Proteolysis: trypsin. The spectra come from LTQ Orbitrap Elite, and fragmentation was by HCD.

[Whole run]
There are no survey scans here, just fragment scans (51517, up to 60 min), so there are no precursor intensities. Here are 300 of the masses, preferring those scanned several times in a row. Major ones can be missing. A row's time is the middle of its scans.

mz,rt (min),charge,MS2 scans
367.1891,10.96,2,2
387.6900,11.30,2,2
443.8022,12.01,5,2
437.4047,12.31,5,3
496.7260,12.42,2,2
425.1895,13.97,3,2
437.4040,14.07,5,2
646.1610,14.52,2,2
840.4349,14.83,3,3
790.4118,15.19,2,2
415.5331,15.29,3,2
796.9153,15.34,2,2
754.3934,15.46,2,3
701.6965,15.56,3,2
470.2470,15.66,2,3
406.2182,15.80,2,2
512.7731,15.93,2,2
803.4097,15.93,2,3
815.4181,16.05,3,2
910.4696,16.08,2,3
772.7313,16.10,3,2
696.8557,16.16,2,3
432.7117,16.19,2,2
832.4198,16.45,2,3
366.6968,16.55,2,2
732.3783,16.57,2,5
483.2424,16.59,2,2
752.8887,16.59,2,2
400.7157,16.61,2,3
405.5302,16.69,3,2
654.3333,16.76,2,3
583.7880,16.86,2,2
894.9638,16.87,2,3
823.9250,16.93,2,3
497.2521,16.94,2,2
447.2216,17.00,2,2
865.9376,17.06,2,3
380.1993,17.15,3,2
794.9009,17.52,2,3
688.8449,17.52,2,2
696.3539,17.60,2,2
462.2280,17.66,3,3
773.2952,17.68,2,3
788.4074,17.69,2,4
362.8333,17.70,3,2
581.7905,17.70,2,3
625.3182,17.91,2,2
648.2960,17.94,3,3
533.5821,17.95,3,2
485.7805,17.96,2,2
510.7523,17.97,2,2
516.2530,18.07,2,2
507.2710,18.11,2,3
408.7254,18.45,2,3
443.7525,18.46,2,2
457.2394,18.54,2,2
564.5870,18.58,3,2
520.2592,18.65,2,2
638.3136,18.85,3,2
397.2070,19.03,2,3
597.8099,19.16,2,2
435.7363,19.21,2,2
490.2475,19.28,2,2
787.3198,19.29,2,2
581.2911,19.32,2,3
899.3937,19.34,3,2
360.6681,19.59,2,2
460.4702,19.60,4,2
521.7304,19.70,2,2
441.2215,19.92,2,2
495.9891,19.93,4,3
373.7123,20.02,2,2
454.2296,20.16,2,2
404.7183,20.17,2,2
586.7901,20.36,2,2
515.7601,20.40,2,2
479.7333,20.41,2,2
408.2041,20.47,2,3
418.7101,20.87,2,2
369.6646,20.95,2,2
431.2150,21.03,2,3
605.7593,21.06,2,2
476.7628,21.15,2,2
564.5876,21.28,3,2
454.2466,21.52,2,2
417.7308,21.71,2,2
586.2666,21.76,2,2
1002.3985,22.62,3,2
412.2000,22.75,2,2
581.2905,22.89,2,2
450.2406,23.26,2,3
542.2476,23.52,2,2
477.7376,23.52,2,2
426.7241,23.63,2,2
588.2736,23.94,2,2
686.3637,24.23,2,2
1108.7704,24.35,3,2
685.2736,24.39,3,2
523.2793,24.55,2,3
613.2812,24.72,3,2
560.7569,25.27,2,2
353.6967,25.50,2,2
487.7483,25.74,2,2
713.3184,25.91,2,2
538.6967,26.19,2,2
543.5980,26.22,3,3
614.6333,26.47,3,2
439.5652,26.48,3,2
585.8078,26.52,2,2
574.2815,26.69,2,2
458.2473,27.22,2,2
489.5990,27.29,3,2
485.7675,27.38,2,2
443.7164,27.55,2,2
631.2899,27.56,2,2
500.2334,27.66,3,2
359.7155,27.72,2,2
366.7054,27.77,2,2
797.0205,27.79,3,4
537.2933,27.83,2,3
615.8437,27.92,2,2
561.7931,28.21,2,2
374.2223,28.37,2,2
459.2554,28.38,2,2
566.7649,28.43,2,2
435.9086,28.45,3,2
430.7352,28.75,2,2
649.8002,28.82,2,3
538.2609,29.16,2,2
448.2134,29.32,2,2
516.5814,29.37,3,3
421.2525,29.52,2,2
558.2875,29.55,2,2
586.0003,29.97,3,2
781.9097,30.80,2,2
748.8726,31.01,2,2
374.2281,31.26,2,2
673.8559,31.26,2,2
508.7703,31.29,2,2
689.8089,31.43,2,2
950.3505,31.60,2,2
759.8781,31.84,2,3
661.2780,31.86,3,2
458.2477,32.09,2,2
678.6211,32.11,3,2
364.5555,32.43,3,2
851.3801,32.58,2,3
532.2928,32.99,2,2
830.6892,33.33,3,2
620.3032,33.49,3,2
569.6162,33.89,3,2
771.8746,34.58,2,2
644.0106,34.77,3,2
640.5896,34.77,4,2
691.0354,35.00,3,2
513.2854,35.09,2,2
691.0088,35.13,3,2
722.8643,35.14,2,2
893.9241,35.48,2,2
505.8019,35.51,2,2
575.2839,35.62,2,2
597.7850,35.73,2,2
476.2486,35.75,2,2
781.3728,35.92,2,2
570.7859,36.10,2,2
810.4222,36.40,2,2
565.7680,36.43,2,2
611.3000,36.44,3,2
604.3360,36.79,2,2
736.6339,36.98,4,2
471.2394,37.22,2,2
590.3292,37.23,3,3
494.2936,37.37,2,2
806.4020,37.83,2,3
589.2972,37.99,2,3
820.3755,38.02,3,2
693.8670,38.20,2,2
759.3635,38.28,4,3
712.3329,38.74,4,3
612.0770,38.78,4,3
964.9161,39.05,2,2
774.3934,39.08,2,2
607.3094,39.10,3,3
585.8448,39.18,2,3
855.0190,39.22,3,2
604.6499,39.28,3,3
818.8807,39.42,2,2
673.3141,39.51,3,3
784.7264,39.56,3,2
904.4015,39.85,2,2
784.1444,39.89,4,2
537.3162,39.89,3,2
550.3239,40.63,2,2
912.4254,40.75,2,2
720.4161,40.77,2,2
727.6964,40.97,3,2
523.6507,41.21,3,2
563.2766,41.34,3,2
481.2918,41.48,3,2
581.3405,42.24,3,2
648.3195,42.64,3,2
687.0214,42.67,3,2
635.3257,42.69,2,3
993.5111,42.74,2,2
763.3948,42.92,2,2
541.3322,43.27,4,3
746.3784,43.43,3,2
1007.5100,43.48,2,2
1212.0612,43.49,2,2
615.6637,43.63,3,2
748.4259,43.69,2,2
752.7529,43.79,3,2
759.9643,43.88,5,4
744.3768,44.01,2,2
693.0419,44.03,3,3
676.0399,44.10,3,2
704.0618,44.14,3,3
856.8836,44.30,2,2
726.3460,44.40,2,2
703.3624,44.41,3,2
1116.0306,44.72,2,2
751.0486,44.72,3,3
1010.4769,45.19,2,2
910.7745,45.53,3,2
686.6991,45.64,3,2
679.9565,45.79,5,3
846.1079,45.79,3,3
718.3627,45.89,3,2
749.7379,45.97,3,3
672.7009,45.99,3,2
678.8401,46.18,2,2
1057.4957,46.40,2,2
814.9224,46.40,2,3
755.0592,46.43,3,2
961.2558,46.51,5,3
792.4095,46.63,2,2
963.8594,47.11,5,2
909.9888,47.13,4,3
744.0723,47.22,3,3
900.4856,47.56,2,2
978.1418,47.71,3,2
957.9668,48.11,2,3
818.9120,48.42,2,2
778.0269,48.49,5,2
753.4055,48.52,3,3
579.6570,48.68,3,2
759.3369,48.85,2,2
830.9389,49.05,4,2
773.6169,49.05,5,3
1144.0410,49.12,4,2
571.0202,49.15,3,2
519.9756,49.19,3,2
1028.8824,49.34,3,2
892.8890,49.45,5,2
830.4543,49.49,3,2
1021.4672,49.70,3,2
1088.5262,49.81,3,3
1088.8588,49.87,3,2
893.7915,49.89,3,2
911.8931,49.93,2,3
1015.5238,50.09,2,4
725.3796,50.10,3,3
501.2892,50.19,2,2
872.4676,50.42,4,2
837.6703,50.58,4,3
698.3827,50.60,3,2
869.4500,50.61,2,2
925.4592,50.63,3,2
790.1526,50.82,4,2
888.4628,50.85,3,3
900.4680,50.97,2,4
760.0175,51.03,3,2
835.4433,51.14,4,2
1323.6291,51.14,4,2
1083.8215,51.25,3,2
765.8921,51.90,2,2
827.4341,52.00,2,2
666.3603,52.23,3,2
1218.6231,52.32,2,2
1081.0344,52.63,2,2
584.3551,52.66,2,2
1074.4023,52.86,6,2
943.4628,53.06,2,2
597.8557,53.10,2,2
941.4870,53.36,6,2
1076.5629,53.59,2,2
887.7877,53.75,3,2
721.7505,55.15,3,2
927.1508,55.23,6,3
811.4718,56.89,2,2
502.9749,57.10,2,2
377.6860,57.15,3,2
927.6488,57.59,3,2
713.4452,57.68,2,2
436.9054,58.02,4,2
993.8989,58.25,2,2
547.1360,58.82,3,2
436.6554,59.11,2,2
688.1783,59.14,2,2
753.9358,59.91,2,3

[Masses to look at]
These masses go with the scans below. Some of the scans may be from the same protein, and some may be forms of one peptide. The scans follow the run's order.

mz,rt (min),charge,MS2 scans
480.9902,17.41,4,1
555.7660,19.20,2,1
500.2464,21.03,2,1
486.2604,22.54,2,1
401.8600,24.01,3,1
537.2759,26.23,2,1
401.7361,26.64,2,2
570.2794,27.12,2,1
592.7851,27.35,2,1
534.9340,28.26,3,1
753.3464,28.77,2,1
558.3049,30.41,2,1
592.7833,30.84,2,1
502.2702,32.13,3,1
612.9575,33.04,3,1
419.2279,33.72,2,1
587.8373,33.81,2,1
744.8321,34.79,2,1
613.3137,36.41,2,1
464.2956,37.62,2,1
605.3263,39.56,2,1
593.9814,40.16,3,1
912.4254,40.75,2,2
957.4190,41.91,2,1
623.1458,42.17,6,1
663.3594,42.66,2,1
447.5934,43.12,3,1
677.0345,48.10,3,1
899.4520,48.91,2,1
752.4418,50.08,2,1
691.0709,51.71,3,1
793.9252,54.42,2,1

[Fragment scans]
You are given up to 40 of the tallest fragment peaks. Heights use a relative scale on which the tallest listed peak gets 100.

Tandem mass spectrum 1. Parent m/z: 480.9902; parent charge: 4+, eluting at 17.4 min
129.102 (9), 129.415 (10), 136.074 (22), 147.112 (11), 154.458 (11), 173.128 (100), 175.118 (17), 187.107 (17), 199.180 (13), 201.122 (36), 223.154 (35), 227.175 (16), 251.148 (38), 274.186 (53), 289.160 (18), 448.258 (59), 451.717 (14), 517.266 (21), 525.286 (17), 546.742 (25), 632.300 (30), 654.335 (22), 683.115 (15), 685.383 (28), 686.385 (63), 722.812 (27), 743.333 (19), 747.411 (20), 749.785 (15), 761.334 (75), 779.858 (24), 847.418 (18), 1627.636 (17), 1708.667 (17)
Putative peptide: HLLITGGHGDEHEVHNR (probable)
Peak identities:
y1: 175.118
a2: 223.154
b2: 251.148
y2: 289.160
y7-H2O^2: 451.717
y4: 525.286
y9^2: 546.742
y5: 654.335
y13^2: 722.812

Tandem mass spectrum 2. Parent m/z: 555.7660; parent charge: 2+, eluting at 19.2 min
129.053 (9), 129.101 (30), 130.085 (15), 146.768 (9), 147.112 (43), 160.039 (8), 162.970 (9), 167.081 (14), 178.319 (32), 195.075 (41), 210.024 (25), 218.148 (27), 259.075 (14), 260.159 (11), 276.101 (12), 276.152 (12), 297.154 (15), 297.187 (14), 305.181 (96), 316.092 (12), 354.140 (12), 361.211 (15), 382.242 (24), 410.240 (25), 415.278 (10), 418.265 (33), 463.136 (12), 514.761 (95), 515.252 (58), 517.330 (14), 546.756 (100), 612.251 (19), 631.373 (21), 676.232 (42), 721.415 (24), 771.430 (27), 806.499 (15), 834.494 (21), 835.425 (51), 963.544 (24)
Putative peptide: QM(+15.99)GM(+15.99)NVISAK (confident)
Peak identities:
y1-H2O: 129.101
y1-NH3: 130.085
y1: 147.112
y2: 218.148
b2-NH3: 259.075
b2: 276.101
y3: 305.181
b3-NH3: 316.092
y4: 418.265
b4-NH3: 463.136
y5: 517.330
precursor-H2O^2: 546.756
y6: 631.373
b6-NH3: 676.232
y8-CH4SO: 771.430
y8: 835.425

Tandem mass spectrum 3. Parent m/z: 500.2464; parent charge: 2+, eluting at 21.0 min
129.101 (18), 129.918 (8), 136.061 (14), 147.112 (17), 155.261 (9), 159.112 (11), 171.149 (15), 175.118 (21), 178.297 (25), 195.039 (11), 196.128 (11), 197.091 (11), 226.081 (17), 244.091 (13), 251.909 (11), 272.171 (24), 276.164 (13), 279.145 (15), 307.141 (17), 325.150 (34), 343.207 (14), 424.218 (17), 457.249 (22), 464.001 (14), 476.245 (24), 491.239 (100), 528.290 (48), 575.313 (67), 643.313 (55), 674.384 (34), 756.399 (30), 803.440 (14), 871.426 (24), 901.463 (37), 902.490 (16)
Putative peptide: QDLDANAPR (confident)
Peak identities:
y1: 175.118
b2-H2O: 226.081
b2: 244.091
y2: 272.171
y3: 343.207
y4: 457.249
precursor-H2O^2: 491.239
y5: 528.290
y6: 643.313
y7: 756.399
y8: 871.426

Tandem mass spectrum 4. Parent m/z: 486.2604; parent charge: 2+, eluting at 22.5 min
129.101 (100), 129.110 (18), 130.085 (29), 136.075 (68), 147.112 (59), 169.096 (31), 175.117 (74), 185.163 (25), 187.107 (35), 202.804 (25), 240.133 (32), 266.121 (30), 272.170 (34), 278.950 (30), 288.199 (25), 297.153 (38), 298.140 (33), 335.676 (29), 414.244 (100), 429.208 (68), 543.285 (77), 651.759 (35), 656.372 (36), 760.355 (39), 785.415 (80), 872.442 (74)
Putative peptide: VSEIEPAAR (confident)
Peak identities:
b2-H2O: 169.096
y1: 175.117
b2: 187.107
internal PAA: 240.133
b3-H2O: 298.140
y4: 414.244
y5: 543.285
y6: 656.372
y7: 785.415
y8: 872.442

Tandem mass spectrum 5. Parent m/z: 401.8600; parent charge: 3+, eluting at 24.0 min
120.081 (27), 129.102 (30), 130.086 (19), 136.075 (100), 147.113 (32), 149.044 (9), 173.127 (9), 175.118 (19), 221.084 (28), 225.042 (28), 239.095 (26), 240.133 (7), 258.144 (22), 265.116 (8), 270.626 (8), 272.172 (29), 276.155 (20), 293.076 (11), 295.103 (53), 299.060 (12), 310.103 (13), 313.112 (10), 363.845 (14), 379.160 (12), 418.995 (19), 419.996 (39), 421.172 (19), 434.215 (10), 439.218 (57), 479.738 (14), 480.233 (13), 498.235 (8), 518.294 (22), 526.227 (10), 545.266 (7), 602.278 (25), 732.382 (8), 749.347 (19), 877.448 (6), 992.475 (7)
Putative peptide: NPDKFYYEK (confident)
Peak identities:
F immonium: 120.081
y1-H2O: 129.102
y1-NH3: 130.086
Y immonium: 136.075
y1: 147.113
y2-H2O: 258.144
y2: 276.155
b3-NH3: 310.103
y8^3: 363.845
y3: 439.218
y8^2: 545.266
y4: 602.278
y5: 749.347
y6: 877.448
y7: 992.475

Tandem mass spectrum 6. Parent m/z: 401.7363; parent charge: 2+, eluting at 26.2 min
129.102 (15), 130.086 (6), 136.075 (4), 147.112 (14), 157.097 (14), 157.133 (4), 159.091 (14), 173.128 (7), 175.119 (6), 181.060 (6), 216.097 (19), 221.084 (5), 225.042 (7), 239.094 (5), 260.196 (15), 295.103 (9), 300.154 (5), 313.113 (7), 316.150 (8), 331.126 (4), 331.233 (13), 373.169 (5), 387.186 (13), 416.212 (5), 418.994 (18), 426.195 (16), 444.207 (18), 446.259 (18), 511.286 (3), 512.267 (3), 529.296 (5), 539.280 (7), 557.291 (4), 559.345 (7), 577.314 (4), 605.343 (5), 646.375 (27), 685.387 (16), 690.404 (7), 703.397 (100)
Putative peptide: VGSIDAIK (confident)
Peak identities:
a2: 129.102
y1-NH3: 130.086
y1: 147.112
b2: 157.097
y2: 260.196
internal IDA: 300.154
internal SID: 316.150
y3: 331.233
internal GSID: 373.169
internal SIDA: 387.186
y4: 446.259
y5: 559.345
y6: 646.375
y7-H2O: 685.387
y7: 703.397

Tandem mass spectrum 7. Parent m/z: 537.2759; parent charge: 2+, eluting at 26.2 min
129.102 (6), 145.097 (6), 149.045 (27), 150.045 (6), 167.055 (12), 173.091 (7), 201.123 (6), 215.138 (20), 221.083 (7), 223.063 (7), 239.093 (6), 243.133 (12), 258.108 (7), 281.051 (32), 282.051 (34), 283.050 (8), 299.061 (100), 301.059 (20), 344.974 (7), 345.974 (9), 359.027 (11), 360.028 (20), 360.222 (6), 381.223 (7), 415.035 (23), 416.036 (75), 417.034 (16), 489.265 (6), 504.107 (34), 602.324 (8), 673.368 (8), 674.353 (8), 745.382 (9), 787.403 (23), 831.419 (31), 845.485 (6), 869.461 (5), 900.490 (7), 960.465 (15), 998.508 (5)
Putative peptide: LEDNLEAAAK (probable)
Peak identities:
y1-H2O: 129.102
y2-NH3: 201.123
a2: 215.138
b2: 243.133
y4: 360.222
y5: 489.265
y8: 831.419
y9: 960.465

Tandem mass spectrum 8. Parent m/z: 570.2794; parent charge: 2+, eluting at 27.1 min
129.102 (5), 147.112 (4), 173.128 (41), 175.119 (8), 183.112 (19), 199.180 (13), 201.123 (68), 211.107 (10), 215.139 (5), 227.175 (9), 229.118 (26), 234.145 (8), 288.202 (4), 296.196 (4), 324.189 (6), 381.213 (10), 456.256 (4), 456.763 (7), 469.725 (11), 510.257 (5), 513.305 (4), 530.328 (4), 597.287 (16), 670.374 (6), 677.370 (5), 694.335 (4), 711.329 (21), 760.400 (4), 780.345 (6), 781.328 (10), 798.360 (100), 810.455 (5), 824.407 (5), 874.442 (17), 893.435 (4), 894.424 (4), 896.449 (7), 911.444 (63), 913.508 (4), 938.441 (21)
Putative peptide: EVISNSEFSK (confident)
Peak identities:
y1-H2O: 129.102
y1: 147.112
a2: 201.123
b2-H2O: 211.107
b2: 229.118
y2: 234.145
b3-H2O: 324.189
y3: 381.213
y4: 510.257
y5: 597.287
y6: 711.329
y7-H2O: 780.345
y7-NH3: 781.328
y7: 798.360
y8-H2O: 893.435
y8-NH3: 894.424
y8: 911.444

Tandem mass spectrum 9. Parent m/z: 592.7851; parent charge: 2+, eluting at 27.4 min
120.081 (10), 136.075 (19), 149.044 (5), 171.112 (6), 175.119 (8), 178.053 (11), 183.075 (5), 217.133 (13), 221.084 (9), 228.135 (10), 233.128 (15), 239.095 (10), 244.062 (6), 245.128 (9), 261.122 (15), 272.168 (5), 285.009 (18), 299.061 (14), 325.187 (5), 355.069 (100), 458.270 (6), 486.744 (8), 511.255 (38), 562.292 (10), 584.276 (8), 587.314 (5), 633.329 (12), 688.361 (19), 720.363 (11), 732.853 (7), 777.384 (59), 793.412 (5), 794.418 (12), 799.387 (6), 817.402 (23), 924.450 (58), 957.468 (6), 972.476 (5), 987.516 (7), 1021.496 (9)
Putative peptide: YPFGSASAQTR (confident)
Peak identities:
F immonium: 120.081
Y immonium: 136.075
y1: 175.119
internal PF-CO: 217.133
a2: 233.128
internal PF: 245.128
b2: 261.122
y10^2: 511.255
y5: 562.292
precursor-NH3^2: 584.276
y6: 633.329
y7: 720.363
y8: 777.384
y9: 924.450
y10: 1021.496

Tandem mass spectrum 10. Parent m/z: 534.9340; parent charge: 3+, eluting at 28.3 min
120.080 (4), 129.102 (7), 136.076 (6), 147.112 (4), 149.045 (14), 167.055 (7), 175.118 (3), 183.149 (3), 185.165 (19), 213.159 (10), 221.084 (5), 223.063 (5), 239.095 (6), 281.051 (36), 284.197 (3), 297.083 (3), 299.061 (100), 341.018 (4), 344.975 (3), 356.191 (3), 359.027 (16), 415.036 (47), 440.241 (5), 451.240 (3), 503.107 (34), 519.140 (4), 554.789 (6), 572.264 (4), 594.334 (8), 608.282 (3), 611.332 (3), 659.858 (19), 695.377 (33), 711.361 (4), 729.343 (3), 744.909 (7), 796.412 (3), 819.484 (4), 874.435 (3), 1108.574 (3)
Putative peptide: HFETLTYHNAIEK (probable)
Peak identities:
F immonium: 120.080
y1-H2O: 129.102
Y immonium: 136.076
y1: 147.112
y6^2: 356.191
b9^2: 572.264
b6: 729.343
y7: 874.435

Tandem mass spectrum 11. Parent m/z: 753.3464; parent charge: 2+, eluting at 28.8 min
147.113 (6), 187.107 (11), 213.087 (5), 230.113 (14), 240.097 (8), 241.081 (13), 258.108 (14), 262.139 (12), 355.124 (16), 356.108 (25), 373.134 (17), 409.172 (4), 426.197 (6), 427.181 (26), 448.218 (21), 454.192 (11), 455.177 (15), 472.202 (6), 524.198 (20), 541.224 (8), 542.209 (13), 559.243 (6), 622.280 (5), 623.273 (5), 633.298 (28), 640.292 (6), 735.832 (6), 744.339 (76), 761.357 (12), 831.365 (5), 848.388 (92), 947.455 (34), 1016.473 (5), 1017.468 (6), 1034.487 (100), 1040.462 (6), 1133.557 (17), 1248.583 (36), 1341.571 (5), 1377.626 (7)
Putative peptide: QEDVSVSQGQWDK (confident)
Peak identities:
y1: 147.113
internal VS: 187.107
a2: 230.113
b2-H2O: 240.097
b2-NH3: 241.081
b2: 258.108
y2: 262.139
b3-H2O: 355.124
b3-NH3: 356.108
b3: 373.134
y3: 448.218
b4-H2O: 454.192
b4-NH3: 455.177
b4: 472.202
b5-H2O: 541.224
b5-NH3: 542.209
y5: 633.298
b6-H2O: 640.292
precursor-H2O^2: 744.339
y6: 761.357
y7-NH3: 831.365
y7: 848.388
y8: 947.455
y9-H2O: 1016.473
y9-NH3: 1017.468
y9: 1034.487
b10-H2O: 1040.462
y10: 1133.557
y11: 1248.583
b12-H2O: 1341.571
y12: 1377.626

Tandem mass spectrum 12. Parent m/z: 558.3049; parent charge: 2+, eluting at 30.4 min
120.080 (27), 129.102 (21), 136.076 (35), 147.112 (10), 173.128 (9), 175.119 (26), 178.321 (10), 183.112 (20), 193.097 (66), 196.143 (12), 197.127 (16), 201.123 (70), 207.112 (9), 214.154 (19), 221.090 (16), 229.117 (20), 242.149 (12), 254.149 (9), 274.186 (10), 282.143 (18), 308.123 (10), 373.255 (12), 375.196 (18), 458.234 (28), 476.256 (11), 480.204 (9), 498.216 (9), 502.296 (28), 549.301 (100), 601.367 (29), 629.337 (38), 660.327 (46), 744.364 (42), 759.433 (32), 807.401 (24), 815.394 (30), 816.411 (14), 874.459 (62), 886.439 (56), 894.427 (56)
Putative peptide: QLDGTVEVVR (confident)
Peak identities:
y1: 175.119
a2: 214.154
b2: 242.149
y2: 274.186
y3: 373.255
b5-NH3: 498.216
y4: 502.296
precursor-H2O^2: 549.301
y5: 601.367
y7: 759.433
y8: 874.459

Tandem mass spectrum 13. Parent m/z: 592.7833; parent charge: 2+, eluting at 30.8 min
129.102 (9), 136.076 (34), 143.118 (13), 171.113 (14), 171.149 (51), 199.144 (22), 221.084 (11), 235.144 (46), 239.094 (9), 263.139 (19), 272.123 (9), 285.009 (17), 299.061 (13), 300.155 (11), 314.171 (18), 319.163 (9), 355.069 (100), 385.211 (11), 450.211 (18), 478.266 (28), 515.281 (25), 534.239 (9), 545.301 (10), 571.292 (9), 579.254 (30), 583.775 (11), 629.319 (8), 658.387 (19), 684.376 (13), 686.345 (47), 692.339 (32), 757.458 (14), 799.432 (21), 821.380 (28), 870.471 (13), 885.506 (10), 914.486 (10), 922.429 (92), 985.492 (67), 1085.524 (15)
Putative peptide: VYTEIEGMSR (confident)
Peak identities:
Y immonium: 136.076
a2: 235.144
b2: 263.139
internal IEG: 300.155
y4: 450.211
y9-H2O^2: 534.239
y5: 579.254
precursor-H2O^2: 583.775
y6: 692.339
y7: 821.380
y8: 922.429
Likely co-fragmented peptide: VVDALGNPVDGK, charge 2, m/z 592.32; its peaks: b2 199.144, b3 314.171, y3 319.163, b4 385.211, y5 515.281, y6 629.319, y7 686.345, y8 799.432, y9 870.471, y10 985.492

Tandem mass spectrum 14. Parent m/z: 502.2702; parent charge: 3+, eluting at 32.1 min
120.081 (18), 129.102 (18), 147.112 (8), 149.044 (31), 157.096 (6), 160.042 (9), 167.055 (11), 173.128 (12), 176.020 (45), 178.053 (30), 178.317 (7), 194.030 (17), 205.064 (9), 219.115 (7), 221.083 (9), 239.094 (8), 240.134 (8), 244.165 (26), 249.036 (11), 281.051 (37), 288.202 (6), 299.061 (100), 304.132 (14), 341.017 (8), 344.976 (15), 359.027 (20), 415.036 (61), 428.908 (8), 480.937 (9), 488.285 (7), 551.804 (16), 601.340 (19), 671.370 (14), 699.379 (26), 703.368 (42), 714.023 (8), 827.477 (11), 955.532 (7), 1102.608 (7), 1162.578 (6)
Putative peptide: VGM(+15.99)VFQKPNPFPK (confident)
Peak identities:
F immonium: 120.081
a2: 129.102
y1: 147.112
b2: 157.096
b3-CH4SO: 240.134
y2: 244.165
b3: 304.132
precursor-CH4SO^3: 480.937
y4: 488.285
y9^2: 551.804
y10^2: 601.340
y12-CH4SO^2: 671.370
y6: 699.379
y12^2: 703.368
y7: 827.477
y8: 955.532
y9: 1102.608

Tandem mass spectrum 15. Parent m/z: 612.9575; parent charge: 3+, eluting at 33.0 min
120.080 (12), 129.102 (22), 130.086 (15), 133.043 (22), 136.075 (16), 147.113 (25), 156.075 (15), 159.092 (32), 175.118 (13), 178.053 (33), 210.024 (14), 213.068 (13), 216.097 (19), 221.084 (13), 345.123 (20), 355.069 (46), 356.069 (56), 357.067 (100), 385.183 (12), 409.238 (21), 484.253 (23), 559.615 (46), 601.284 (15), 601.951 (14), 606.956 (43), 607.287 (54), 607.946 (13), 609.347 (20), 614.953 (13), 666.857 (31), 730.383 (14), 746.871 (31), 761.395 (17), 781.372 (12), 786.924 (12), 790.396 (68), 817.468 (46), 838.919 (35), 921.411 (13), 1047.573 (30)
Putative peptide: C(+57.02)PSC(+57.02)DAVLYRPELEK (confident)
Peak identities:
y1-H2O: 129.102
y1-NH3: 130.086
a1: 133.043
Y immonium: 136.075
y1: 147.113
b3: 345.123
y14^3: 559.615
precursor-H2O^3: 606.956
precursor-NH3^3: 607.287
y10^2: 609.347
y11^2: 666.857
y12^2: 746.871
b13^2: 781.372
y13^2: 790.396
y14^2: 838.919
y8: 1047.573

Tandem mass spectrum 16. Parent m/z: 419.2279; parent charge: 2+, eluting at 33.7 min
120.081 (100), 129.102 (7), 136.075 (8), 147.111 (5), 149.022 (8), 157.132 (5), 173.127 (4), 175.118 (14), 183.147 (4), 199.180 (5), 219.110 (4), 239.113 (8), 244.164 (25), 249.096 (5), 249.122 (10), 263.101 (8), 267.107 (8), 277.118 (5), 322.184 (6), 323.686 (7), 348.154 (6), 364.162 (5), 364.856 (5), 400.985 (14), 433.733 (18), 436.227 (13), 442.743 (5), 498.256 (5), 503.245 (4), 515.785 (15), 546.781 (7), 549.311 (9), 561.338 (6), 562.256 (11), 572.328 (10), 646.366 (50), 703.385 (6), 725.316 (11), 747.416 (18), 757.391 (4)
Putative peptide: FEAFVPK (probable)
Peak identities:
F immonium: 120.081
y1-H2O: 129.102
y1: 147.111
y2: 244.164
a2: 249.122
b2: 277.118
b3: 348.154
y5: 561.338

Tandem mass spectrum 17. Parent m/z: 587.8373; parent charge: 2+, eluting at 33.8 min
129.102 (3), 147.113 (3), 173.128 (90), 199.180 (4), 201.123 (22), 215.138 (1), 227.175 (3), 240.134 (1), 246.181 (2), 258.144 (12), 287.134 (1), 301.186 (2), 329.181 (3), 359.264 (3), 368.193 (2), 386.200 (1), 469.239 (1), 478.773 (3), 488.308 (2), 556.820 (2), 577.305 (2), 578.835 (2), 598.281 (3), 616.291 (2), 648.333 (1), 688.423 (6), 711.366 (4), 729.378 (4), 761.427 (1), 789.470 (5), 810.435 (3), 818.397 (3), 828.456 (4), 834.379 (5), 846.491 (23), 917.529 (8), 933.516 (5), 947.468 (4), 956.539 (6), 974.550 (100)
Putative peptide: TVGAGTVTEIVK (confident)
Peak identities:
y1-H2O: 129.102
y1: 147.113
a2: 173.128
b2: 201.123
b3-H2O: 240.134
y2: 246.181
b3: 258.144
internal GAGT: 287.134
a4: 301.186
b4: 329.181
y3: 359.264
b5-H2O: 368.193
b5: 386.200
b6-H2O: 469.239
y10-H2O^2: 478.773
y4: 488.308
precursor-H2O^2: 578.835
y6: 688.423
y7: 789.470
y8: 846.491
y9: 917.529
y10-H2O: 956.539
y10: 974.550

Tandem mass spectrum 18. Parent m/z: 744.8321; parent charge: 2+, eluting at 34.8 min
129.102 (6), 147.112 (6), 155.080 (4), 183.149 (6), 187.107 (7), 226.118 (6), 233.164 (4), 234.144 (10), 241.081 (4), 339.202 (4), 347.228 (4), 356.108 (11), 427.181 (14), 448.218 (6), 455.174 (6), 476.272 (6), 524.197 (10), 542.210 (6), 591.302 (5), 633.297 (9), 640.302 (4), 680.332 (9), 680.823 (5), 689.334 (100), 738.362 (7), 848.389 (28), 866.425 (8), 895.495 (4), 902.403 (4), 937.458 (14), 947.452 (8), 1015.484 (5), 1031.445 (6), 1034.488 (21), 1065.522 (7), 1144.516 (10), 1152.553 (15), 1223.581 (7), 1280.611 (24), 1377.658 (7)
Relative to scan 11, the neutral mass is about 17.03 Da lighter. Shared peaks include scan 11's y1, y3, y5, y7, y8 and y9. Shifted by that mass: that scan's b2 to 241.081, b3 to 356.108, b4 to 455.174.
Putative peptide: (-17.03)-QEDVSVSQGQWDK (confident)
Peak identities:
y1-H2O: 129.102
y1: 147.112
b2: 241.081
b3: 356.108
a4: 427.181
y3: 448.218
b4: 455.174
b5-H2O: 524.197
b5: 542.210
y5: 633.297
y7: 848.389
y8: 947.452
y9: 1034.488

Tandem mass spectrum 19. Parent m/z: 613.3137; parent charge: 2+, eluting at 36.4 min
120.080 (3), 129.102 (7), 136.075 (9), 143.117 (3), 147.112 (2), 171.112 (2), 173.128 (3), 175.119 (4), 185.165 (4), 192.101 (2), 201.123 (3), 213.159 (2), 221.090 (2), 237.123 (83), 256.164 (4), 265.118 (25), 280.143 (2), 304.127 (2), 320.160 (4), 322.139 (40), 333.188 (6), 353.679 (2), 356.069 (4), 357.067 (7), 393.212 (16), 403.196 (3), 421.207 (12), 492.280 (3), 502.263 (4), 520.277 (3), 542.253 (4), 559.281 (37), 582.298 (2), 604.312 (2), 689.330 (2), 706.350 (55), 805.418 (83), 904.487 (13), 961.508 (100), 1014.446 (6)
Putative peptide: TYGVVFPEGTR (confident)
Peak identities:
F immonium: 120.080
Y immonium: 136.075
y1: 175.119
internal YG: 221.090
a2: 237.123
internal GVV: 256.164
b2: 265.118
y5^2: 280.143
b3-H2O: 304.127
internal YGV: 320.160
b3: 322.139
y3: 333.188
y6^2: 353.679
a4: 393.212
b4-H2O: 403.196
b4: 421.207
a5: 492.280
b5-H2O: 502.263
b5: 520.277
y5-NH3: 542.253
y5: 559.281
precursor-H2O^2: 604.312
y6-NH3: 689.330
y6: 706.350
y7: 805.418
y8: 904.487
y9: 961.508

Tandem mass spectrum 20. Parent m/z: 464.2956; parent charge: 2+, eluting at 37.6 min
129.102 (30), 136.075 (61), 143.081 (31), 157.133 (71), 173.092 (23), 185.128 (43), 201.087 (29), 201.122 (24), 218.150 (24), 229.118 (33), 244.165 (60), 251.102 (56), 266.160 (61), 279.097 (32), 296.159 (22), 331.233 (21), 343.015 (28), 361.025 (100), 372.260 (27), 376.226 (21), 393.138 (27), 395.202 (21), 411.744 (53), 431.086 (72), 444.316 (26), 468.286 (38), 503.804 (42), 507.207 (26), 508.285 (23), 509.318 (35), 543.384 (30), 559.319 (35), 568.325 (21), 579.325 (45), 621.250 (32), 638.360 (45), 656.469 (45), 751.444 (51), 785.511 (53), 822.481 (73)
Putative peptide: AAELVLIAK (confident)
Peak identities:
y1-H2O: 129.102
b2: 143.081
y2-NH3: 201.122
y2: 218.150
y3: 331.233
y4: 444.316
y5: 543.384
y6: 656.469
y7: 785.511

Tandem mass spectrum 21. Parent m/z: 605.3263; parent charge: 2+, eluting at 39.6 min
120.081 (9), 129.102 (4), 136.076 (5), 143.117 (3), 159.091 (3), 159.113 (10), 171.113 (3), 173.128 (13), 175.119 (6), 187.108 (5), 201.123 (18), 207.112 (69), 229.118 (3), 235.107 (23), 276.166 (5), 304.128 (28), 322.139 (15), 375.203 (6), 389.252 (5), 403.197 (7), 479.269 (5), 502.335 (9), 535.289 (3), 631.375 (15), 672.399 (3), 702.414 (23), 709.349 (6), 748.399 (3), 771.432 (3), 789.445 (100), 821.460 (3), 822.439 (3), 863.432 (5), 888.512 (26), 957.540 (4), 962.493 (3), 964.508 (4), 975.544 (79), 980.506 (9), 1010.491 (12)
Putative peptide: SFSVSAEIITR (confident)
Peak identities:
F immonium: 120.081
internal SV-CO: 159.113
y1: 175.119
internal SV: 187.108
a2: 207.112
b2: 235.107
y2: 276.166
b3-H2O: 304.128
b3: 322.139
y3: 389.252
b4-H2O: 403.197
y9-H2O^2: 479.269
y4: 502.335
y5: 631.375
y6: 702.414
y7-H2O: 771.432
y7: 789.445
y8: 888.512
y9-H2O: 957.540
y9: 975.544

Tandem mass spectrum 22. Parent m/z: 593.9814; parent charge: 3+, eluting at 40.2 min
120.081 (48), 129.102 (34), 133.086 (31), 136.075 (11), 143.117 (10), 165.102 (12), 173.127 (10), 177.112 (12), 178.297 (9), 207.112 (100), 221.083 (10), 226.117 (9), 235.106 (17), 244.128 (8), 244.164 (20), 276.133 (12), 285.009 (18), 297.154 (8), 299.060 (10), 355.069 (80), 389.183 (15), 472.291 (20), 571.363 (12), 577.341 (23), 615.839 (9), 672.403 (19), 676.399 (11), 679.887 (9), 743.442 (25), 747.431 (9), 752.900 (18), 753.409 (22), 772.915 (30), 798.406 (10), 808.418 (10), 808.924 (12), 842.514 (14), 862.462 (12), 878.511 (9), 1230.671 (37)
Putative peptide: SFADKPGLTDAFIATPK via the M+1 peak (probable)
Peak identities:
F immonium: 120.081
y1-H2O: 129.102
a2: 207.112
b2: 235.106
internal DK: 244.128
y2: 244.164
y12^2: 615.839
y6: 676.399
y13^2: 679.887
y7: 747.431
y15^2: 772.915
b8-H2O: 798.406
y8: 862.462
y12: 1230.671

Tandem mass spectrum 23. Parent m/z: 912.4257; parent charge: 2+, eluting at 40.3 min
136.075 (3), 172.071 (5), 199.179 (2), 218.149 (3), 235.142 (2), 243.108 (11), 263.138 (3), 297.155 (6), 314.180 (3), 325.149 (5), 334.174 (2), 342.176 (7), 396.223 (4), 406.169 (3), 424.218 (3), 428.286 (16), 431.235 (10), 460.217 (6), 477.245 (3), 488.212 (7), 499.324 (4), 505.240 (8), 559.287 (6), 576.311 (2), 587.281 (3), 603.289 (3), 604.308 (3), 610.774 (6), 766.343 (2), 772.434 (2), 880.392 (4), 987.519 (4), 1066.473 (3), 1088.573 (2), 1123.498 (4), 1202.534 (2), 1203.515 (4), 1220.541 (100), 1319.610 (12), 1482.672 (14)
Putative peptide: GNAVYVPGWNYGDAGQR (confident)
Peak identities:
Y immonium: 136.075
b2: 172.071
internal VY-CO: 235.142
b3: 243.108
internal VY: 263.138
a4: 314.180
b4-NH3: 325.149
internal AVY: 334.174
b4: 342.176
y4: 431.235
a5: 477.245
b5-NH3: 488.212
b5: 505.240
a6: 576.311
b6-NH3: 587.281
y6: 603.289
b6: 604.308
y11^2: 610.774
y7: 766.343
y8: 880.392
y9: 1066.473
y10: 1123.498
y11-H2O: 1202.534
y11-NH3: 1203.515
y11: 1220.541
y12: 1319.610
y13: 1482.672

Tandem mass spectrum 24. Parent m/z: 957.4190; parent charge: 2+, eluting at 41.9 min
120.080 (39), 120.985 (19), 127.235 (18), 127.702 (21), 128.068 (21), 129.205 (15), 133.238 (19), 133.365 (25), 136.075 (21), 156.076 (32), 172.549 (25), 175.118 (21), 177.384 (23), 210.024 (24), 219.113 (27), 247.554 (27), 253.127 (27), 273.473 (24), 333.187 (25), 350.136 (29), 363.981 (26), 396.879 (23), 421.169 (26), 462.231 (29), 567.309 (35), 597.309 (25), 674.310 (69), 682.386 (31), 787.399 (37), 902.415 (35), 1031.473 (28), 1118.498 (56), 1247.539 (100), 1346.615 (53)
Putative peptide: AFSDFVESEDLPDESAR (probable)
Peak identities:
F immonium: 120.080
y1: 175.118
b2: 219.113
y3: 333.187
internal FSD: 350.136
b4: 421.169
y4: 462.231
y6: 674.310
y7: 787.399
y8: 902.415
y9: 1031.473
y10: 1118.498
y11: 1247.539
y12: 1346.615

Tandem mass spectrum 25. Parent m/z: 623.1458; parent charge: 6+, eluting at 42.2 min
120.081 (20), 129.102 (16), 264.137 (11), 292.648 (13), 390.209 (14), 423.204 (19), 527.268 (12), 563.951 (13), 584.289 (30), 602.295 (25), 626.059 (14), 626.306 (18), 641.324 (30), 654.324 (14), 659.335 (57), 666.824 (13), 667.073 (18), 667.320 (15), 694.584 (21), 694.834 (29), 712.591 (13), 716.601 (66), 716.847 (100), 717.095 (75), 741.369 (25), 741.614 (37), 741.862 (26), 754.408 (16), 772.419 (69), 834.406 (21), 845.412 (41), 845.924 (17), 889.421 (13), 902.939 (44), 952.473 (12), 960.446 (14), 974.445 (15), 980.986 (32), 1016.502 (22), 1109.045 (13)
Putative peptide: IKGDTGSLVAQYHFGQAGVDSLRPYVEGGFGHQSR (probable)
Peak identities:
F immonium: 120.081
y4^2: 264.137
y5^2: 292.648
y3: 390.209
y8^2: 423.204
y4: 527.268
y15^3: 563.951
y5: 584.289
y16^3: 602.295
b7-H2O: 641.324
y18^3: 654.324
b7: 659.335
y12^2: 667.320
b8-H2O: 754.408
b8: 772.419
y23^3: 834.406
y16^2: 902.939
y17^2: 952.473
y9: 974.445
y18^2: 980.986
y19^2: 1016.502
y21^2: 1109.045

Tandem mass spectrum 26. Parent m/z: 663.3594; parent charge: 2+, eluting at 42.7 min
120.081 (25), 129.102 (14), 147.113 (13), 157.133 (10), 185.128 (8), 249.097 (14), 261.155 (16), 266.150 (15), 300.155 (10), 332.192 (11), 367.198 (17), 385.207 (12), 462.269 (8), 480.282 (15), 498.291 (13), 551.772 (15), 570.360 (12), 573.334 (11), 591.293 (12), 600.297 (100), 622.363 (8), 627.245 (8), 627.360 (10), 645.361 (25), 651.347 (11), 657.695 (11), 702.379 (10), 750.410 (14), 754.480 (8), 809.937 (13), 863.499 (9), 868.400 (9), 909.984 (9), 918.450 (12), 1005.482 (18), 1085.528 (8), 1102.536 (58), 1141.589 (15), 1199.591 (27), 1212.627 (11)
Putative peptide: IADYLVNYINK (confident)
Peak identities:
y1-H2O: 129.102
y1: 147.113
a2: 157.133
b2: 185.128
y2: 261.155
b3: 300.155
y6-NH3^2: 367.198
y5: 651.347
y6: 750.410
y7: 863.499
y9: 1141.589
y10: 1212.627

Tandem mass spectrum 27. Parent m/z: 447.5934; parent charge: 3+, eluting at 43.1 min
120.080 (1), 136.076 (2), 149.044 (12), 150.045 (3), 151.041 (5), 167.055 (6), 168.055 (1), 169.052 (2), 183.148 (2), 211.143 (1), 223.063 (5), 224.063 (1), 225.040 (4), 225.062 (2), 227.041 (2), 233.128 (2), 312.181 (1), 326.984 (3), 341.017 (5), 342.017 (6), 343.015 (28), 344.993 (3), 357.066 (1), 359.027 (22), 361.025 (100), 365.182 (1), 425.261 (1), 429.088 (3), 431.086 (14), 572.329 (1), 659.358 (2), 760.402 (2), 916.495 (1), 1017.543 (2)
Putative peptide: LPITGVTSFLHR (probable)
Peak identities:
F immonium: 120.080
a2: 183.148
b2: 211.143
y3: 425.261
y4: 572.329
y5: 659.358
y6: 760.402
y8: 916.495
y9: 1017.543

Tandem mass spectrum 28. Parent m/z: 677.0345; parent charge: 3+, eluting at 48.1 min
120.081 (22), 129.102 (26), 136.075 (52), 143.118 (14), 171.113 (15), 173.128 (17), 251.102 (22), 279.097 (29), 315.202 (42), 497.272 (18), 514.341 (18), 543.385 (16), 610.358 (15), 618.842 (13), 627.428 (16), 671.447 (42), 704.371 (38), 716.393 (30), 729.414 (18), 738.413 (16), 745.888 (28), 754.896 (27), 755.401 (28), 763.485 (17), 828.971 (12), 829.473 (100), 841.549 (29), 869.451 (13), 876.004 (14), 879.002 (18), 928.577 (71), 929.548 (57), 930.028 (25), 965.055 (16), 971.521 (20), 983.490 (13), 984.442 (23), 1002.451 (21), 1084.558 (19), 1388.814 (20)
Putative peptide: YDFSKPYTVSGIQALVLK (probable)
Peak identities:
F immonium: 120.081
y1-H2O: 129.102
Y immonium: 136.075
a2: 251.102
b2: 279.097
y5: 543.385
y6: 671.447
y8: 841.549
y16^2: 876.004
y9: 928.577
b8-H2O: 984.442
b8: 1002.451
y13: 1388.814

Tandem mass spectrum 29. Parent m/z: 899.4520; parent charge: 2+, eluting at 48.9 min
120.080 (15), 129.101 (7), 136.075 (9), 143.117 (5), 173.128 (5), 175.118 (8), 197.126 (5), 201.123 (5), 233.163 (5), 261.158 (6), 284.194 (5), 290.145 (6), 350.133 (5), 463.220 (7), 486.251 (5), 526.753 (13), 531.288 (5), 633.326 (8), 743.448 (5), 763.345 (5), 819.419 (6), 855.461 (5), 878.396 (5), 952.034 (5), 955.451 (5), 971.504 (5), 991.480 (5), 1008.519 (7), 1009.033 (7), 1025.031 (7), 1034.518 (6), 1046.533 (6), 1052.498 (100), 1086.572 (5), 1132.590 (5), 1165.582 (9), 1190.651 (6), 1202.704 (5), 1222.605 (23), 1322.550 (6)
Putative peptide: LFSDIGLPPINPEDDR (confident)
Peak identities:
F immonium: 120.080
y1: 175.118
a2: 233.163
b2: 261.158
internal IGL: 284.194
y2: 290.145
internal FSD: 350.133
b4: 463.220
y9^2: 526.753
b6: 633.326
y8: 955.451
y9: 1052.498
y10: 1165.582
y11: 1222.605

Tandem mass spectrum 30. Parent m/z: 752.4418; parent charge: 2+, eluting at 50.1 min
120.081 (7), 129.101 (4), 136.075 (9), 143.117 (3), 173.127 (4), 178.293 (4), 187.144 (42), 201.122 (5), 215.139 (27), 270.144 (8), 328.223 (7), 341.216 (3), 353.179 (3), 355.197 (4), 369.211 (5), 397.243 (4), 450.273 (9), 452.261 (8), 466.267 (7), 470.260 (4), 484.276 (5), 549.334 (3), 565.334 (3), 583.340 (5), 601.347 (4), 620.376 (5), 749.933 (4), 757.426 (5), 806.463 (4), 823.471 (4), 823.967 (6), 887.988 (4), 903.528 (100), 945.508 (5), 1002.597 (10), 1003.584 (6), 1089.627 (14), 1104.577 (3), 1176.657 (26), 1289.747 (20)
Putative peptide: TILSSVPSVAVFGVK (confident)
Peak identities:
F immonium: 120.081
y1-H2O: 129.101
internal LS-CO: 173.127
a2: 187.144
internal LS: 201.122
b2: 215.139
b3: 328.223
internal PSVA: 355.197
b4-H2O: 397.243
y4: 450.273
y9^2: 452.261
b5-H2O: 484.276
y5: 549.334
b6-H2O: 583.340
b6: 601.347
y6: 620.376
y9: 903.528
y10: 1002.597
y11: 1089.627
y12: 1176.657
y13: 1289.747

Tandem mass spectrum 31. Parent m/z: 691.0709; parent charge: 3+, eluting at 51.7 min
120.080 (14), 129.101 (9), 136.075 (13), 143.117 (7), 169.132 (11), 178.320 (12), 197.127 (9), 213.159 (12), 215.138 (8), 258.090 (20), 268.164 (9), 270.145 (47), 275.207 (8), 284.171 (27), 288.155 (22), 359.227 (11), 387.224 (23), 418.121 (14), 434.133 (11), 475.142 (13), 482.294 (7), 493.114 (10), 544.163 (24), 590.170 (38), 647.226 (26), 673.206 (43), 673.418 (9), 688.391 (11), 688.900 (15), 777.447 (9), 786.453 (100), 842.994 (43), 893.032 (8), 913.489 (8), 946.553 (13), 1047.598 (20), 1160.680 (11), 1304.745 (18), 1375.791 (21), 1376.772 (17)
Putative peptide: SSLVLPVAGSLTSSVVDAIKK (confident)
Peak identities:
y1-H2O: 129.101
internal PV-CO: 169.132
internal PV: 197.127
internal LV: 213.159
internal LT: 215.138
internal PVA: 268.164
b3-H2O: 270.145
y2: 275.207
b3: 288.155
a4: 359.227
b4: 387.224
b5-H2O: 482.294
y6: 673.418
y14^2: 688.391
y16-H2O^2: 777.447
y16^2: 786.453
y17^2: 842.994
y9: 946.553
y10: 1047.598
y11: 1160.680
y13: 1304.745
y14: 1375.791

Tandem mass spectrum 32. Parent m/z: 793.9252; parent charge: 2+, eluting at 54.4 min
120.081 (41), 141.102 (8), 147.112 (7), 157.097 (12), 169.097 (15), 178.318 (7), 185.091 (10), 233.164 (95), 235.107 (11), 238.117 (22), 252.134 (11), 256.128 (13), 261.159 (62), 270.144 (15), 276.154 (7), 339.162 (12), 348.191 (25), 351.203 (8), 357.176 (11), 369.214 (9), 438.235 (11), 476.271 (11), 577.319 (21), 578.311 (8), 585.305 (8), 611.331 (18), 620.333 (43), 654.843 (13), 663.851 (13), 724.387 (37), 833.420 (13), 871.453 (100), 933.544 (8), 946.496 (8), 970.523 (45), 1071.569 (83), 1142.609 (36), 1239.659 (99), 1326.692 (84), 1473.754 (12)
Putative peptide: IFSPATVFFTSIEK (confident)
Peak identities:
F immonium: 120.081
internal PA-CO: 141.102
y1: 147.112
internal SP-CO: 157.097
internal PA: 169.097
internal SP: 185.091
a2: 233.164
internal FS: 235.107
internal SPA-H2O: 238.117
internal PAT-H2O: 252.134
internal SPA: 256.128
b2: 261.159
internal PAT: 270.144
y2: 276.154
b3: 348.191
internal SPAT: 357.176
internal PATV: 369.214
y4: 476.271
y5: 577.319
y11-H2O^2: 611.331
y11^2: 620.333
y12-H2O^2: 654.843
y12^2: 663.851
y6: 724.387
y7: 871.453
y8: 970.523
y9: 1071.569
y10: 1142.609
y11: 1239.659
y12: 1326.692
y13: 1473.754

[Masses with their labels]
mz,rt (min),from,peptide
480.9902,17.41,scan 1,HLLITGGHGDEHEVHNR
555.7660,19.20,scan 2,QM(+15.99)GM(+15.99)NVISAK
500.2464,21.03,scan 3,QDLDANAPR
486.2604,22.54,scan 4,VSEIEPAAR
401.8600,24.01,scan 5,NPDKFYYEK
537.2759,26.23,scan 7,LEDNLEAAAK
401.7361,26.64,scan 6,VGSIDAIK
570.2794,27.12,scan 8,EVISNSEFSK
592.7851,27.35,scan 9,YPFGSASAQTR
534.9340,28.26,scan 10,HFETLTYHNAIEK
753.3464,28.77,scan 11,QEDVSVSQGQWDK
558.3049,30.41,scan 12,QLDGTVEVVR
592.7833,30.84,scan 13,VYTEIEGMSR
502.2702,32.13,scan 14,VGM(+15.99)VFQKPNPFPK
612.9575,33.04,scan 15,C(+57.02)PSC(+57.02)DAVLYRPELEK
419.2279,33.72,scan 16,FEAFVPK
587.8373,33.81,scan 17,TVGAGTVTEIVK
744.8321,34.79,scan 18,(-17.03)-QEDVSVSQGQWDK
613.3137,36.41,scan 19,TYGVVFPEGTR
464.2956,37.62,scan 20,AAELVLIAK
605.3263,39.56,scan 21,SFSVSAEIITR
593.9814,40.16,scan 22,SFADKPGLTDAFIATPK via the M+1 peak
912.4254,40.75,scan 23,GNAVYVPGWNYGDAGQR
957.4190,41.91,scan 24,AFSDFVESEDLPDESAR
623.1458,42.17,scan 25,IKGDTGSLVAQYHFGQAGVDSLRPYVEGGFGHQSR
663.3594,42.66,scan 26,IADYLVNYINK
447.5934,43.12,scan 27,LPITGVTSFLHR
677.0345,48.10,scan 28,YDFSKPYTVSGIQALVLK
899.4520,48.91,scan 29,LFSDIGLPPINPEDDR
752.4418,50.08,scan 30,TILSSVPSVAVFGVK
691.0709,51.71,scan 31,SSLVLPVAGSLTSSVVDAIKK
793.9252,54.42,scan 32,IFSPATVFFTSIEK